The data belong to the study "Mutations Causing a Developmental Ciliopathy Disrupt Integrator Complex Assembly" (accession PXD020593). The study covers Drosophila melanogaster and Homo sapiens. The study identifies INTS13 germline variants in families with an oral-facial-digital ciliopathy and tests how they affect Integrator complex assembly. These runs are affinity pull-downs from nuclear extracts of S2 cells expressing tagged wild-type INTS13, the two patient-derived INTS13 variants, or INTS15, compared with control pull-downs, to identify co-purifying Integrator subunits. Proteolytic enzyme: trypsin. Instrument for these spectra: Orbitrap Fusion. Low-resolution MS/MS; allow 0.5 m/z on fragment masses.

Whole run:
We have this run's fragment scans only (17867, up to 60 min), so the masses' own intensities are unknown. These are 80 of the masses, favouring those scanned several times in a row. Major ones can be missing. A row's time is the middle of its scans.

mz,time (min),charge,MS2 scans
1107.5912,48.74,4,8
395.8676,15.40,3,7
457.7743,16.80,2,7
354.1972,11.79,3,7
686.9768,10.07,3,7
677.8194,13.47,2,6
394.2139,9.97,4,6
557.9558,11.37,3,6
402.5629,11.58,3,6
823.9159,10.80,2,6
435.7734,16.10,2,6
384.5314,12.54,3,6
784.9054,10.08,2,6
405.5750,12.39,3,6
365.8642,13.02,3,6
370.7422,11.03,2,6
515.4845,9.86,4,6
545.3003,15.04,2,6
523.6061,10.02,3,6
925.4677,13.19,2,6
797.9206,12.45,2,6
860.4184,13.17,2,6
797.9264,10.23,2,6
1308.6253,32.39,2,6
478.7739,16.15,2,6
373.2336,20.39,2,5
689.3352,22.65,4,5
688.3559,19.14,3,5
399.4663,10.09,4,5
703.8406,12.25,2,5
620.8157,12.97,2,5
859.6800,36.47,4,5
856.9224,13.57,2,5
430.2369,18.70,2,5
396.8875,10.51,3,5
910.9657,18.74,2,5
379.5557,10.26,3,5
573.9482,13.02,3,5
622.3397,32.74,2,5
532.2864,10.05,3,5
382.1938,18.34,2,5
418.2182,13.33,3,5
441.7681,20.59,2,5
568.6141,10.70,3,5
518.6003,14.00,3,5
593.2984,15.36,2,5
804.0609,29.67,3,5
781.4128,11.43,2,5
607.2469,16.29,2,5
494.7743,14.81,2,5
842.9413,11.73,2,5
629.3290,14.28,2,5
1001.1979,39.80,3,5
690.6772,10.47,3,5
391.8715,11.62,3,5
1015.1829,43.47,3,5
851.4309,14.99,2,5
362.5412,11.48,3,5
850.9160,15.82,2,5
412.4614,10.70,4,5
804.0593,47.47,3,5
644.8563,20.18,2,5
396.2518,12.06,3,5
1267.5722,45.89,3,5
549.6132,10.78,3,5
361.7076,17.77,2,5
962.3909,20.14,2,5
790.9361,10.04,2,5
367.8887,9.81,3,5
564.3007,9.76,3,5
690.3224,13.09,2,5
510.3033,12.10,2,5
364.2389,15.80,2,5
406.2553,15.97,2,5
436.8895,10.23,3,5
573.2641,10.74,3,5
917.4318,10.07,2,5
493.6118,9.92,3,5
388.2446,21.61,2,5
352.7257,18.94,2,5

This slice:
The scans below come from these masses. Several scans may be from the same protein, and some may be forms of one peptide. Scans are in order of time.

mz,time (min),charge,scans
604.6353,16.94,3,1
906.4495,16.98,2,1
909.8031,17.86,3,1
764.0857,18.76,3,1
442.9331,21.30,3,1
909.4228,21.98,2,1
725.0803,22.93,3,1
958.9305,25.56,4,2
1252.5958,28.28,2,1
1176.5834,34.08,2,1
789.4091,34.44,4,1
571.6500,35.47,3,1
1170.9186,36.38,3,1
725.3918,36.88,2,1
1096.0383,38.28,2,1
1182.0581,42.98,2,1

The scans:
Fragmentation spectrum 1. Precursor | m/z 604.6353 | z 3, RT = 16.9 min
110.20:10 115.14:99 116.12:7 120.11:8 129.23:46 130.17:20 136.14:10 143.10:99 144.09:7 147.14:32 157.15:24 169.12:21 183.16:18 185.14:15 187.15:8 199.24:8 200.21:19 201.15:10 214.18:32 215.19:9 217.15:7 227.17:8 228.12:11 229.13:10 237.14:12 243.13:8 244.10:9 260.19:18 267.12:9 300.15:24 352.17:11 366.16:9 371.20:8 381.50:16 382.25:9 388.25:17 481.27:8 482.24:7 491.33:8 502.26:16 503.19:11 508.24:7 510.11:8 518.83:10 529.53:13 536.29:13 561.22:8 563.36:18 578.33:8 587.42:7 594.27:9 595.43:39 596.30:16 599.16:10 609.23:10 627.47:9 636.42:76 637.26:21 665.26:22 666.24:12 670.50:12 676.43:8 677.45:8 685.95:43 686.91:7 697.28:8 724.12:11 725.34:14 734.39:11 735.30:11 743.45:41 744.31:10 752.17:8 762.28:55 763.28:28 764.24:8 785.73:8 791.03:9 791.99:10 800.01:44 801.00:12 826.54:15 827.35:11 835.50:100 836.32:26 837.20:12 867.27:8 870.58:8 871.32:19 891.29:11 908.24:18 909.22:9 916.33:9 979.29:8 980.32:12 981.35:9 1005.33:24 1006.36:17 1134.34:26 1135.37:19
Leading candidate: AAALDVHENEPYNGALK - high
Interpreted peaks:
ion	m/z
a2	115.14
immonium Y	136.14
b2	143.10
y1	147.14
b3	214.18
y2-NH3	243.13
y2	260.19
y4	388.25
y5	502.26
y11++	636.42
y6	665.26
y6 M+1	666.24
y12++	685.95
y13++	743.45
y7	762.28
y7 M+1	763.28
y14++	800.01
y15++	835.50
y8	891.29
y9	1005.33
y9 M+1	1006.36
y10	1134.34
y10 M+1	1135.37

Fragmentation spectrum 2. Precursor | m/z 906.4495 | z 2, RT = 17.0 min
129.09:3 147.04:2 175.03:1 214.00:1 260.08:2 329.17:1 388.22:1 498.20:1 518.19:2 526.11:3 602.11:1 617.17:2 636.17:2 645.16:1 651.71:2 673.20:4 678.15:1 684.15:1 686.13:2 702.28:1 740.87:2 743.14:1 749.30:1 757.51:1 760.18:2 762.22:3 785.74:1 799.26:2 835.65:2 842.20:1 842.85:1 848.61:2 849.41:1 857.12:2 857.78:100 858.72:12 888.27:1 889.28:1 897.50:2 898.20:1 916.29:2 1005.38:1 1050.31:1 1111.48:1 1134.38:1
The same neutral mass as scan 1, at another charge and at about the same time. Shared peaks include scan 1's y2, y7 and y12++.
Leading candidate: AAALDVHENEPYNGALK - fairly high
Interpreted peaks:
ion	m/z
y1-H2O	129.09
y2	260.08
y12++	686.13
y7	762.22

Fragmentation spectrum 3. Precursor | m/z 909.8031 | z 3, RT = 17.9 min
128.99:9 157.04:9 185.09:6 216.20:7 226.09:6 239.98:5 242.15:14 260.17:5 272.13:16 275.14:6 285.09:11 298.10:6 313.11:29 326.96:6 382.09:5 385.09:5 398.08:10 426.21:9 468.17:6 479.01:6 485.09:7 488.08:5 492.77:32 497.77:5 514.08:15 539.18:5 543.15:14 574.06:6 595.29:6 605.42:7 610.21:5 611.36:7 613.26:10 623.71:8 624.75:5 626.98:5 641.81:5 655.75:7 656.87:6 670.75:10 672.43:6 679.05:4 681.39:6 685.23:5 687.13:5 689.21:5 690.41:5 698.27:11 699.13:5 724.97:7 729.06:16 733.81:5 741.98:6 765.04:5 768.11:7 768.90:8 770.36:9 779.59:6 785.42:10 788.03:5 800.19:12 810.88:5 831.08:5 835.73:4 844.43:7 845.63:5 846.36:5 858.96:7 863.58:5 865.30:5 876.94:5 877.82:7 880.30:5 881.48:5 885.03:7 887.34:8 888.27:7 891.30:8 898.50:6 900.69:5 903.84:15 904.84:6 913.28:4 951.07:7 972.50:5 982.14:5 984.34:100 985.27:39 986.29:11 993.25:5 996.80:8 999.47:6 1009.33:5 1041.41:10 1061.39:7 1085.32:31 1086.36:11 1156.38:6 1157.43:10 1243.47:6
Leading candidate: ALGAISNASKPASAASSSATPSASQELPR - high
Interpreted peaks:
ion	m/z
a2 or y1-H2O	157.04
b2	185.09
b3	242.15
y2	272.13
a4	285.09
b4	313.11
y3	385.09
a5	398.08
b5	426.21
y9++	492.77
y4	514.08
y10++	543.15
b7-NH3	610.21
b8	698.27
b8 M+1	699.13
y6	729.06
b9	785.42
y7	800.19
y8	887.34
parent-H2O+++	903.84
b10	913.28
y9	984.34
y9 M+1	985.27
y10	1085.32
y10 M+1	1086.36
y11	1156.38

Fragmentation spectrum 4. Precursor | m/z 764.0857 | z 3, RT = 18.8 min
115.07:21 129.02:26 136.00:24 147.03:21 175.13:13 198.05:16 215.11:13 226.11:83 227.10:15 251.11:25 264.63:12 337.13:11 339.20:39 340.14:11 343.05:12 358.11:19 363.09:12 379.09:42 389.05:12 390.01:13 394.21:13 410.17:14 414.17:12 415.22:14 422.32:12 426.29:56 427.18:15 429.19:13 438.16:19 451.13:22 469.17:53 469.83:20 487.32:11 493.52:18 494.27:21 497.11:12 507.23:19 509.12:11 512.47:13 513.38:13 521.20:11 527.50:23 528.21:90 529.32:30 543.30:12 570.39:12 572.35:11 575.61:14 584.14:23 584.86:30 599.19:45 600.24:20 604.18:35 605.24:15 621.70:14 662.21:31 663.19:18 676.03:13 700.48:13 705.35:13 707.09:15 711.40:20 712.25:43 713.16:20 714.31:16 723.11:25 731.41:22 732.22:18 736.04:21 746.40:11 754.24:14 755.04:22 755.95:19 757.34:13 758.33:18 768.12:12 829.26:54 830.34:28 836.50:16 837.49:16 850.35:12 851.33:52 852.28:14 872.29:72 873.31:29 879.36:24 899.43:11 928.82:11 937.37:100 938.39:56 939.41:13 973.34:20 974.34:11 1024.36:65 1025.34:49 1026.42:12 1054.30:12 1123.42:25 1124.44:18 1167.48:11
Leading candidate: LHQPQPQPQLVSPQLAPQQR - high
Interpreted peaks:
ion	m/z
y1	175.13
b2	251.11
y4++	264.63
b3	379.09
b7++	415.22
y8++	469.17
y4	528.21
y4 M+1	529.32
b10++	584.14
y5	599.19
y5 M+1	600.24
b5	604.18
b5 M+1	605.24
y6	712.25
y6 M+1	713.16
y13++	731.41
b7	829.26
b7 M+1	830.34
y8	937.37
y8 M+1	938.39
y9	1024.36
y9 M+1	1025.34
y10	1123.42
y10 M+1	1124.44
b10	1167.48

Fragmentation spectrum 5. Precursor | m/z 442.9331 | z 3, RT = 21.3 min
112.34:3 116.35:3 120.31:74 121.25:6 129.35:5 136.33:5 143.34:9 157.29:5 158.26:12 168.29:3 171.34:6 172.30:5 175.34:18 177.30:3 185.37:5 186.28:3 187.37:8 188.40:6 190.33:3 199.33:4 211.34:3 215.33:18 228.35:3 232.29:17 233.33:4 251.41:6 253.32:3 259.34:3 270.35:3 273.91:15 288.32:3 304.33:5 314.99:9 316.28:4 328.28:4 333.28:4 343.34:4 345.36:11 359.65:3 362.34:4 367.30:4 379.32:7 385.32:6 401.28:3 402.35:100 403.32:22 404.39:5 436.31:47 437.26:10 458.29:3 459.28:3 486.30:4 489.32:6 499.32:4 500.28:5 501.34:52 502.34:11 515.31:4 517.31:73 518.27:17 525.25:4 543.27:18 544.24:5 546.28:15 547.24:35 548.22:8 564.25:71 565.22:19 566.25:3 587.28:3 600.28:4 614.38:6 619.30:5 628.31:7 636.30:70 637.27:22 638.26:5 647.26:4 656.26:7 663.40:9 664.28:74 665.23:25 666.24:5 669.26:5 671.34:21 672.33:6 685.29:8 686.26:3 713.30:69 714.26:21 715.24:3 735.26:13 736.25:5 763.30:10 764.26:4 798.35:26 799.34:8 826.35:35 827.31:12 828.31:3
Leading candidate: IRGDTLGLVGLGR - high
Interpreted peaks:
ion	m/z
y1	175.34
y2	232.29
y3	345.36
y4	402.35
y4 M+1	403.32
y5	501.34
y5 M+1	502.34
b5	543.27
b5 M+1	544.24
y6	614.38
y7	671.34
y7 M+1	672.33
b7	713.30
b7 M+1	714.26
b8	826.35
b8 M+1	827.31

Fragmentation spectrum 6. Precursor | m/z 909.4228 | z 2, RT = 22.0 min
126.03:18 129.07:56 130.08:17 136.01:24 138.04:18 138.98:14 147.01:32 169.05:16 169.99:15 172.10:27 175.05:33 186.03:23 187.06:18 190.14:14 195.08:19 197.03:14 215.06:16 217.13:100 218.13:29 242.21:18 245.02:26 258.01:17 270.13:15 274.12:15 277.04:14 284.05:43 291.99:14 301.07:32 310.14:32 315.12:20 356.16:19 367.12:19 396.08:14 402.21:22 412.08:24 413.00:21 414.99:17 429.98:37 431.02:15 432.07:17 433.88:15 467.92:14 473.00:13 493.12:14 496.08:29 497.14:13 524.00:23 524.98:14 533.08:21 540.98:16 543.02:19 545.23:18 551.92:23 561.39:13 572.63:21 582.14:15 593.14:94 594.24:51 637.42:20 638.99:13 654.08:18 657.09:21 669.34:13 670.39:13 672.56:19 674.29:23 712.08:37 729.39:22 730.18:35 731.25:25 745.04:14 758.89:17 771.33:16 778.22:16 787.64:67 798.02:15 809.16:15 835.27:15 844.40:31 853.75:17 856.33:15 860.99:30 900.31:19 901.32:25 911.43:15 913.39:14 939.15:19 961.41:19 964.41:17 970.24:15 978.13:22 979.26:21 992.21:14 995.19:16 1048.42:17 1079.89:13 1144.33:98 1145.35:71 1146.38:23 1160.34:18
Leading candidate: unidentified

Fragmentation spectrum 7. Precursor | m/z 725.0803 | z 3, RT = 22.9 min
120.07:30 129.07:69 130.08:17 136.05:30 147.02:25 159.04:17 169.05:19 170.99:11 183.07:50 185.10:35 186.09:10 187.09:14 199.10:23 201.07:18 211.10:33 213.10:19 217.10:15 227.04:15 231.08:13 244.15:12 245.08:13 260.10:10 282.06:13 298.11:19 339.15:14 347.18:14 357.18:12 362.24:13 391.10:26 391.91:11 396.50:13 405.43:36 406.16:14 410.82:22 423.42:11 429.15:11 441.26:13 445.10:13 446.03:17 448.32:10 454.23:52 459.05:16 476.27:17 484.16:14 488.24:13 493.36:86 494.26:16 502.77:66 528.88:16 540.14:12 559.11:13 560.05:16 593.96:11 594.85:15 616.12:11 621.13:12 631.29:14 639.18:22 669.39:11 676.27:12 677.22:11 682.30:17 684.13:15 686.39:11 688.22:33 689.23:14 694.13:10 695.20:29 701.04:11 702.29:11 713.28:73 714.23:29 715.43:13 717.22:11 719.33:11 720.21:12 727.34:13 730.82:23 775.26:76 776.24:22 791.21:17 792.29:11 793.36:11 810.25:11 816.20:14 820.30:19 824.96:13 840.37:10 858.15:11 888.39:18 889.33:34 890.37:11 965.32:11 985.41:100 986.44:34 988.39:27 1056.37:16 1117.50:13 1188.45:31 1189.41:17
Leading candidate: KPITDSAPPPLAPLSGANVVTK - high
Interpreted peaks:
ion	m/z
y1	147.02
b3	339.15
y3	347.18
b7++	357.18
b8++	405.43
y4-NH3	429.15
b9++	454.23
y10++	493.36
b10++	502.77
y11++	528.88
b11++	559.11
b12++	594.85
y6	631.29
y14++	682.30
y7	688.22
y7 M+1	689.23
b7-H2O	695.20
b7	713.28
b7 M+1	714.23
y15++	730.82
y8	775.26
y8 M+1	776.24
b8	810.25
y9	888.39
b9-H2O	889.33
b9-H2O M+1	890.37
y10	985.41
y10 M+1	986.44
y11	1056.37
b11	1117.50
b12	1188.45
b12 M+1	1189.41

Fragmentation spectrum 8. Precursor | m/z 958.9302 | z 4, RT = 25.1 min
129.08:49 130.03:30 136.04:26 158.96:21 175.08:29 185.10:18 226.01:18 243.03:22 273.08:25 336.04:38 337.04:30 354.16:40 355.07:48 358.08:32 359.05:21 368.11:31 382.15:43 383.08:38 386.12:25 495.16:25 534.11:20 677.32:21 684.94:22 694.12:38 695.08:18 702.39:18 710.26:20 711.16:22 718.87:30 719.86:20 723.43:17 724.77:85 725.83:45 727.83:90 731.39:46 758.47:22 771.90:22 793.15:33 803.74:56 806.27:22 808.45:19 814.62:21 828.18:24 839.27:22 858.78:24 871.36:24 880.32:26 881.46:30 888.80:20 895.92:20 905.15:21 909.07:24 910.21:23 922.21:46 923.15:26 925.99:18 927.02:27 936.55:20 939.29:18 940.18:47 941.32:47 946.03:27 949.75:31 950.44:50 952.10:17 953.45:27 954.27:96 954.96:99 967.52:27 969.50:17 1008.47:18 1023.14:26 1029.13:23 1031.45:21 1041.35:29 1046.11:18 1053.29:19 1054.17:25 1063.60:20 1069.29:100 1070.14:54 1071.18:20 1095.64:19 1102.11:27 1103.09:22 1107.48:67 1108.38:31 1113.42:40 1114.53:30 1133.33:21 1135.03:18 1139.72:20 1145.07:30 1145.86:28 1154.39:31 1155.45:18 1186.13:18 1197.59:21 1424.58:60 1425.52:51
Leading candidate: not identified

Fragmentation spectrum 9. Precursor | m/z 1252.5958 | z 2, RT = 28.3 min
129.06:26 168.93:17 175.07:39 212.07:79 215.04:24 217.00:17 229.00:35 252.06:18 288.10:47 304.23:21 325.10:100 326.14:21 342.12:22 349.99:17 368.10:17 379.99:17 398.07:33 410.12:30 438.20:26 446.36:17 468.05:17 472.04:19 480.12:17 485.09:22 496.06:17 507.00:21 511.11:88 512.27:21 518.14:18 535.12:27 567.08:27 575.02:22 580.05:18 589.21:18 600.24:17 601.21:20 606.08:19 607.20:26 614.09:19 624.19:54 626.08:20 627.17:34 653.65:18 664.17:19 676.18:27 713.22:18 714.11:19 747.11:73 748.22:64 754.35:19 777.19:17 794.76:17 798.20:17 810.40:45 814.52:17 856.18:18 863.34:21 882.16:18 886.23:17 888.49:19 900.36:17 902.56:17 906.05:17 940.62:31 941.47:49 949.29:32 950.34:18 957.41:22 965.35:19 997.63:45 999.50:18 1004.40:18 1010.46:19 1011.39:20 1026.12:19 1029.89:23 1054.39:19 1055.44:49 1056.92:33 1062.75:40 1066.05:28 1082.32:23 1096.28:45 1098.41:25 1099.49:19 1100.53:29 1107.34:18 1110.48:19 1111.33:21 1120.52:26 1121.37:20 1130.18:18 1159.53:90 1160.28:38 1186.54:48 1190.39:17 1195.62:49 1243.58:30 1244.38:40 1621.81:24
Leading candidate: DAPNLIC[Carbamidomethyl]TPHAAFFSDASATELR - high
Interpreted peaks:
ion	m/z
b2-H2O	168.93
y1	175.07
y2	288.10
b4-H2O	379.99
b4	398.07
b5	511.11
b5 M+1	512.27
y4	518.14
y5	589.21
b6-NH3	607.20
b6	624.19
y6	676.18
y7	747.11
y15++	810.40
y9	949.29
y9 M+1	950.34
b9-NH3	965.35
y18++	997.63
y10	1096.28
y21++	1159.53
b11	1190.39

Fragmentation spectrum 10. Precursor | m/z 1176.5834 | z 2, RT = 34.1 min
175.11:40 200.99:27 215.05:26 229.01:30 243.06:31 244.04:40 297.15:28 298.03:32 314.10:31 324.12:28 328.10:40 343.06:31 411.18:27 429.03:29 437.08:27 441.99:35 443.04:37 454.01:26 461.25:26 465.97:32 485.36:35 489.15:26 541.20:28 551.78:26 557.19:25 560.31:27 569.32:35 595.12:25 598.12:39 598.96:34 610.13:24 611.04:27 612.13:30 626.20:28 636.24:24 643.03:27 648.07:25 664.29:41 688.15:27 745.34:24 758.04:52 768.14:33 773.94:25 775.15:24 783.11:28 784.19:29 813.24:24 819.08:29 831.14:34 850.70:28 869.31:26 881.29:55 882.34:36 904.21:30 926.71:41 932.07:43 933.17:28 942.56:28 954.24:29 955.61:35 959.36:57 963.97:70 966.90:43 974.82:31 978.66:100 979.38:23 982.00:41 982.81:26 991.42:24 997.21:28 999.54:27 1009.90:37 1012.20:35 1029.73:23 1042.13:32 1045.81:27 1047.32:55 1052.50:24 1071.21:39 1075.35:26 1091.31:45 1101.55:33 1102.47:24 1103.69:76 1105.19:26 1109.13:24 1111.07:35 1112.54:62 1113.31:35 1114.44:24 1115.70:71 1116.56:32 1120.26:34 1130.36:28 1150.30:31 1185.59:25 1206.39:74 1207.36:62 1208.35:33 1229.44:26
Leading candidate: SLIEC[Carbamidomethyl]VETDVPIDLGLGSGSYK - high
Interpreted peaks:
ion	m/z
b2	200.99
b3	314.10
y4-NH3	437.08
b4	443.04
y4	454.01
y5	541.20
y6	598.12
y8	768.14
b7-H2O	813.24
b7	831.14
y9	881.29
y9 M+1	882.34
a8	904.21
b9	1047.32
y12	1206.39
y12 M+1	1207.36

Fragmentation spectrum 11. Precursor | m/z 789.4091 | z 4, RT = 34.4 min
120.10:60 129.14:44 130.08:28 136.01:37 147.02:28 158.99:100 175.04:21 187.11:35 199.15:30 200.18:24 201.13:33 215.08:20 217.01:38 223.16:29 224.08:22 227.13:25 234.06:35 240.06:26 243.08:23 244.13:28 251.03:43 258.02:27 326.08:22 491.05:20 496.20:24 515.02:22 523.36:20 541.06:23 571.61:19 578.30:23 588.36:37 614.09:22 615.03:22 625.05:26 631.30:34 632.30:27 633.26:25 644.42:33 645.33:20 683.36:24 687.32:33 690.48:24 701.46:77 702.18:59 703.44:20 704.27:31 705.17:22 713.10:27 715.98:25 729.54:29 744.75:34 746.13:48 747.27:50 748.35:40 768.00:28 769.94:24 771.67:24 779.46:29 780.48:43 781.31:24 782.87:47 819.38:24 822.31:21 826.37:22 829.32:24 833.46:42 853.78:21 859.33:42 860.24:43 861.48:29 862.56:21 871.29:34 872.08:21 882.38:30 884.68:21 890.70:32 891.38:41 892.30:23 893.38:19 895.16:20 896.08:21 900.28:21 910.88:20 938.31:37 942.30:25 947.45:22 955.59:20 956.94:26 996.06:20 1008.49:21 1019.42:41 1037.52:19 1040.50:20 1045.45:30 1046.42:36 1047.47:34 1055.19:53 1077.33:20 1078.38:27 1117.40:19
Leading candidate: DLLHDKPQVLELYTDEQAWLDNGLISK as its M+1 isotope - high
Interpreted peaks:
ion	m/z
immonium Y	136.01
y1	147.02
immonium W	158.99
a2	201.13
y2	234.06
b4++	240.06
y6	631.30
b12++	701.46
y13++	744.75
y7	746.13
b13++	782.87
b7	819.38
b14++	833.46
y8	859.33
b15++	891.38
y24+++	938.31
b8	947.45
b16++	955.59
b17++	1019.42
y9	1045.45
b9	1046.42
b18++	1055.19

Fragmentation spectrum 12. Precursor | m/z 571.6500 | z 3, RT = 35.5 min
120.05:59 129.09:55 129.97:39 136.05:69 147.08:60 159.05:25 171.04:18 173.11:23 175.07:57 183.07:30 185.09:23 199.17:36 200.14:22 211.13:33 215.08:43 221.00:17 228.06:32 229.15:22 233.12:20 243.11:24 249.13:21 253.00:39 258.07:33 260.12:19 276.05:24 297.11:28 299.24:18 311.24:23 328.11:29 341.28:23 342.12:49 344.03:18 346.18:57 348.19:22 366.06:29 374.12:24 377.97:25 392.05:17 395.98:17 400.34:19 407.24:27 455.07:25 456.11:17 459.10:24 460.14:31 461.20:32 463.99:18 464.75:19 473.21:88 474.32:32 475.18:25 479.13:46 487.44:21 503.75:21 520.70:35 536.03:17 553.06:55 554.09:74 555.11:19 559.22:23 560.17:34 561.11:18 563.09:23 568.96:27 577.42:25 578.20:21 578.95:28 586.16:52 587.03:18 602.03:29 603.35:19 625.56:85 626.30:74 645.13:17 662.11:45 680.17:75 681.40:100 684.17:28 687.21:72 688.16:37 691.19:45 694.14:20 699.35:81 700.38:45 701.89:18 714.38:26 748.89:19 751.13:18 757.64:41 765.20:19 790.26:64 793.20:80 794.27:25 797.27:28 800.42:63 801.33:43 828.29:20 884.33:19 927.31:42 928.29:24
Leading candidate: [Gln->pyro-Glu]-QAASNM[Oxidation]ALVNKVLLGGK - high
Interpreted peaks:
ion	m/z
y1-H2O	129.09
y1	147.08
b2	183.07
y3-H2O	243.11
b4	341.28
y4	374.12
b5	455.07
y5 or y14+++	487.44
y10++	520.70
y6	586.16
y6 M+1	587.03
y13++	687.21
y7	714.38

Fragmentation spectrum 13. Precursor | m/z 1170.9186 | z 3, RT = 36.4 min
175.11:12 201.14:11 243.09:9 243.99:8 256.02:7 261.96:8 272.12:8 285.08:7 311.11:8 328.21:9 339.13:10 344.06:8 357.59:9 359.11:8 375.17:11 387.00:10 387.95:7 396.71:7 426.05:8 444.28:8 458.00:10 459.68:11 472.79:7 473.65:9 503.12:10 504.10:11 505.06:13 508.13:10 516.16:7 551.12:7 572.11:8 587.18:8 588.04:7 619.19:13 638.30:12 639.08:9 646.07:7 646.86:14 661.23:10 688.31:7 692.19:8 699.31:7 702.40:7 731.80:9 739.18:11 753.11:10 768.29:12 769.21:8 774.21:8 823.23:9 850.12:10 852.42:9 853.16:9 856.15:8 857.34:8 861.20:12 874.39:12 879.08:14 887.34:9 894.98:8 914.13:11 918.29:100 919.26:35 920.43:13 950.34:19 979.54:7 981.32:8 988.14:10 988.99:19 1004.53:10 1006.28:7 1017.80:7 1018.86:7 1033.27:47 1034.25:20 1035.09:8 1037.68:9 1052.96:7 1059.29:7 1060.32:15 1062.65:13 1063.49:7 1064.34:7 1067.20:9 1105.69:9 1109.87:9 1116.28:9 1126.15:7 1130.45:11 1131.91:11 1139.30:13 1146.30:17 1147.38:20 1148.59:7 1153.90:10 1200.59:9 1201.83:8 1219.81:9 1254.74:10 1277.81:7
Leading candidate: WSNIHIQALETAGNLAQQFELLDPTTDELSR - high
Interpreted peaks:
ion	m/z
y1	175.11
b2-H2O	256.02
y2	261.96
y3	375.17
y8++	459.68
y4	504.10
y5	619.19
b5	638.30
b14++ or y13++	768.29
y8	918.29
y8 M+1	919.26
b8	950.34
y9	1033.27
y9 M+1	1034.25
b19-H2O++	1052.96
y20++	1109.87
y10	1146.30

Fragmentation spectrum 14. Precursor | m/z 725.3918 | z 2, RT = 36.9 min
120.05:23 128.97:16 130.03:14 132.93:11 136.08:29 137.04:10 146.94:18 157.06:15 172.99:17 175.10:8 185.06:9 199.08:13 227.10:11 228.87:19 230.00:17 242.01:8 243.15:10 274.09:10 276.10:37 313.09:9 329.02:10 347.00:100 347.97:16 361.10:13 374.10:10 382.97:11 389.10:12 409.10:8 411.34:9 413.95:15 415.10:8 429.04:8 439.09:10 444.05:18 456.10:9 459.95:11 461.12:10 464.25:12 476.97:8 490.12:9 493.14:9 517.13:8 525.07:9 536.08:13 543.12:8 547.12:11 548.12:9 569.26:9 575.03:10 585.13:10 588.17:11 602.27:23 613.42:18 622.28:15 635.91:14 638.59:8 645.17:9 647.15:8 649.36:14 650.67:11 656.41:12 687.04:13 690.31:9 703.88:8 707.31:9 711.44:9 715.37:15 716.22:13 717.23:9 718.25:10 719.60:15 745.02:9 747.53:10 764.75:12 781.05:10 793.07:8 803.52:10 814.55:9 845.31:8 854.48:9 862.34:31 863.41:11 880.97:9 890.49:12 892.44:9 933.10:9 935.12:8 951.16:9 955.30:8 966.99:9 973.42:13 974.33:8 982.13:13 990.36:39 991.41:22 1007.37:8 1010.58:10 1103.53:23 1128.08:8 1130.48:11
Leading candidate: C[Carbamidomethyl]DAIQFLLQTLK - high
Interpreted peaks:
ion	m/z
immonium F	120.05
y1-H2O	128.97
a1	132.93
y1	146.94
y2-H2O	242.01
b2	276.10
b3-H2O	329.02
b3	347.00
y3	361.10
b4	459.95
b5	588.17
y5	602.27
y6	715.37
y7-NH3	845.31
y7	862.34
y7 M+1	863.41
y8-NH3	973.42
y8-NH3 M+1	974.33
y8	990.36
y8 M+1	991.41
y9	1103.53

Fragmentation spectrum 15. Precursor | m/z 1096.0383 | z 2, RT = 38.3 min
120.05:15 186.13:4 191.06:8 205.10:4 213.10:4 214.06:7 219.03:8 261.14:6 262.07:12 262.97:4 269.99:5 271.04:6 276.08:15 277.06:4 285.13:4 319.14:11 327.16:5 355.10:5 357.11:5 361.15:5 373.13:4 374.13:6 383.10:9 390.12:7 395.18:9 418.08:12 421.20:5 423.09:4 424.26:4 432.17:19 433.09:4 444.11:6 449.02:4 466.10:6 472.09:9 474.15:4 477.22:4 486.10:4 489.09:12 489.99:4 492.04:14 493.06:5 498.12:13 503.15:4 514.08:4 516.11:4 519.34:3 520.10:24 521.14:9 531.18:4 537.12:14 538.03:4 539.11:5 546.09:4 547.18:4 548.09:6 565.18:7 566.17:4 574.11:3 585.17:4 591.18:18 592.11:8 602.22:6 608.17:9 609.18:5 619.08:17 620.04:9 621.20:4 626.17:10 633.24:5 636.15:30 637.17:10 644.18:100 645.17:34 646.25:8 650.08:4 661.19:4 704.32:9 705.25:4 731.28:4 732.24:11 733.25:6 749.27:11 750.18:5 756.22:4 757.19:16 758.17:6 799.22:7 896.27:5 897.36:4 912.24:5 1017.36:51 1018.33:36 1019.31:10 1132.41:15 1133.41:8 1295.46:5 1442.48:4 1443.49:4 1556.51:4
Leading candidate: AFGFNVIFYDPYLPDGIDK - high
Interpreted peaks:
ion	m/z
immonium F	120.05
a2	191.06
b2	219.03
y2	262.07
b3	276.08
y3-H2O	357.11
a4	395.18
b4	423.09
y4	432.17
y4 M+1	433.09
b5-NH3	520.10
b5-NH3 M+1	521.14
b5	537.12
b5 M+1	538.03
y5	547.18
a6	608.17
b6-NH3	619.08
b6-NH3 M+1	620.04
y6-H2O	626.17
b6	636.15
b6 M+1	637.17
y6	644.18
y6 M+1	645.17
b7-H2O	731.28
b7-NH3	732.24
b7-NH3 M+1	733.25
b7	749.27
b7 M+1	750.18
y7	757.19
y7 M+1	758.17
b8	896.27
y9	1017.36
y9 M+1	1018.33
y10	1132.41
y10 M+1	1133.41
y11	1295.46
y12	1442.48
y12 M+1	1443.49

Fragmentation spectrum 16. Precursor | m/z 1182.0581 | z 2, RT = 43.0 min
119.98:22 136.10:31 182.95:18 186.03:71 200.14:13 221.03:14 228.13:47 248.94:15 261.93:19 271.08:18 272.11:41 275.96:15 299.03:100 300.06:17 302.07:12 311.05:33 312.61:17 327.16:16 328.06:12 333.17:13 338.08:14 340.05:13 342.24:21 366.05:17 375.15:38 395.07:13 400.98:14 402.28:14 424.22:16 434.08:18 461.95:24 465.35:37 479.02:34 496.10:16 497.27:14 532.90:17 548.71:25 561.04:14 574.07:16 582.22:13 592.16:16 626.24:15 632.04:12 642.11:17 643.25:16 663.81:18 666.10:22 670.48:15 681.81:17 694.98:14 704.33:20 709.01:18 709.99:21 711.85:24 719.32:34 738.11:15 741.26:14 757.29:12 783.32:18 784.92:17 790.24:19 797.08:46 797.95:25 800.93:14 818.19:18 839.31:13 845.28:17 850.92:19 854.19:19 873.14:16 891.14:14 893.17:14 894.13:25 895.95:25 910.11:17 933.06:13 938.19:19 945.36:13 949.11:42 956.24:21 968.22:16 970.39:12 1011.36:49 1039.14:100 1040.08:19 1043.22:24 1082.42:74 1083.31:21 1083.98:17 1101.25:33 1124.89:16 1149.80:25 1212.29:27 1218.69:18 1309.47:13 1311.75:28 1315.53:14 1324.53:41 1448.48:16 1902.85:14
Leading candidate: ANIYFTDDVIEATIMC[Carbamidomethyl]MISR - high
Interpreted peaks:
ion	m/z
immonium F	119.98
immonium Y	136.10
b2	186.03
y2	261.93
a3	271.08
b3	299.03
y3	375.15
a4	434.08
b5-NH3	592.16
y5	666.10
y6	797.08
y6 M+1	797.95
y8	1011.36
y9	1082.42
y9 M+1	1083.31
y11	1324.53

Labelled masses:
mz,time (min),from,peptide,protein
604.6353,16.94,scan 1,AAALDVHENEPYNGALK,a variant or close relative of CtBP
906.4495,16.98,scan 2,AAALDVHENEPYNGALK,a variant or close relative of CtBP
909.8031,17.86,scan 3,ALGAISNASKPASAASSSATPSASQELPR,mip120
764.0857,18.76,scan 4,LHQPQPQPQLVSPQLAPQQR,Bap170
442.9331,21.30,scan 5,IRGDTLGLVGLGR,CtBP
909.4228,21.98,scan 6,no label,-
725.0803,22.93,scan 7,KPITDSAPPPLAPLSGANVVTK,Bap170
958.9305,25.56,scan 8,no label,-
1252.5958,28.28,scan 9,DAPNLIC[Carbamidomethyl]TPHAAFFSDASATELR,CtBP
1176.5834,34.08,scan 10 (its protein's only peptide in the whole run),SLIEC[Carbamidomethyl]VETDVPIDLGLGSGSYK,Camp (rests on one peptide)
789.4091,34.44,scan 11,DLLHDKPQVLELYTDEQAWLDNGLISK as its M+1 isotope,Bap170
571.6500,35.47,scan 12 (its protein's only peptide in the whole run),[Gln->pyro-Glu]-QAASNM[Oxidation]ALVNKVLLGGK,DUF4806 domain-containing protein (M9MSF6) (rests on one peptide)
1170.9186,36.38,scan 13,WSNIHIQALETAGNLAQQFELLDPTTDELSR,Bap170
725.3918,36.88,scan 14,C[Carbamidomethyl]DAIQFLLQTLK,"Uncharacterized protein, isoform G (A0A6M3Q7L9)"
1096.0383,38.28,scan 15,AFGFNVIFYDPYLPDGIDK,CtBP
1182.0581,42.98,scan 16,ANIYFTDDVIEATIMC[Carbamidomethyl]MISR,mip120

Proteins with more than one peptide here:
- Scans 1, 2, 5, 9 and 15: 4 peptides of C-terminal-binding protein (CtBP, O46036) or of its close relatives.
- Scans 3 and 16: 2 peptides of Protein lin-54 homolog (mip120, A1Z9E2). These scans cover residues 493-521 and 882-901 of its 950 residues.
- Scans 4, 7, 11 and 13: 4 peptides of Brahma associated protein 170kD (Bap170, A1Z6M0). These scans cover residues 317-343, 419-449, 899-920 and 1212-1231 of its 1688 residues.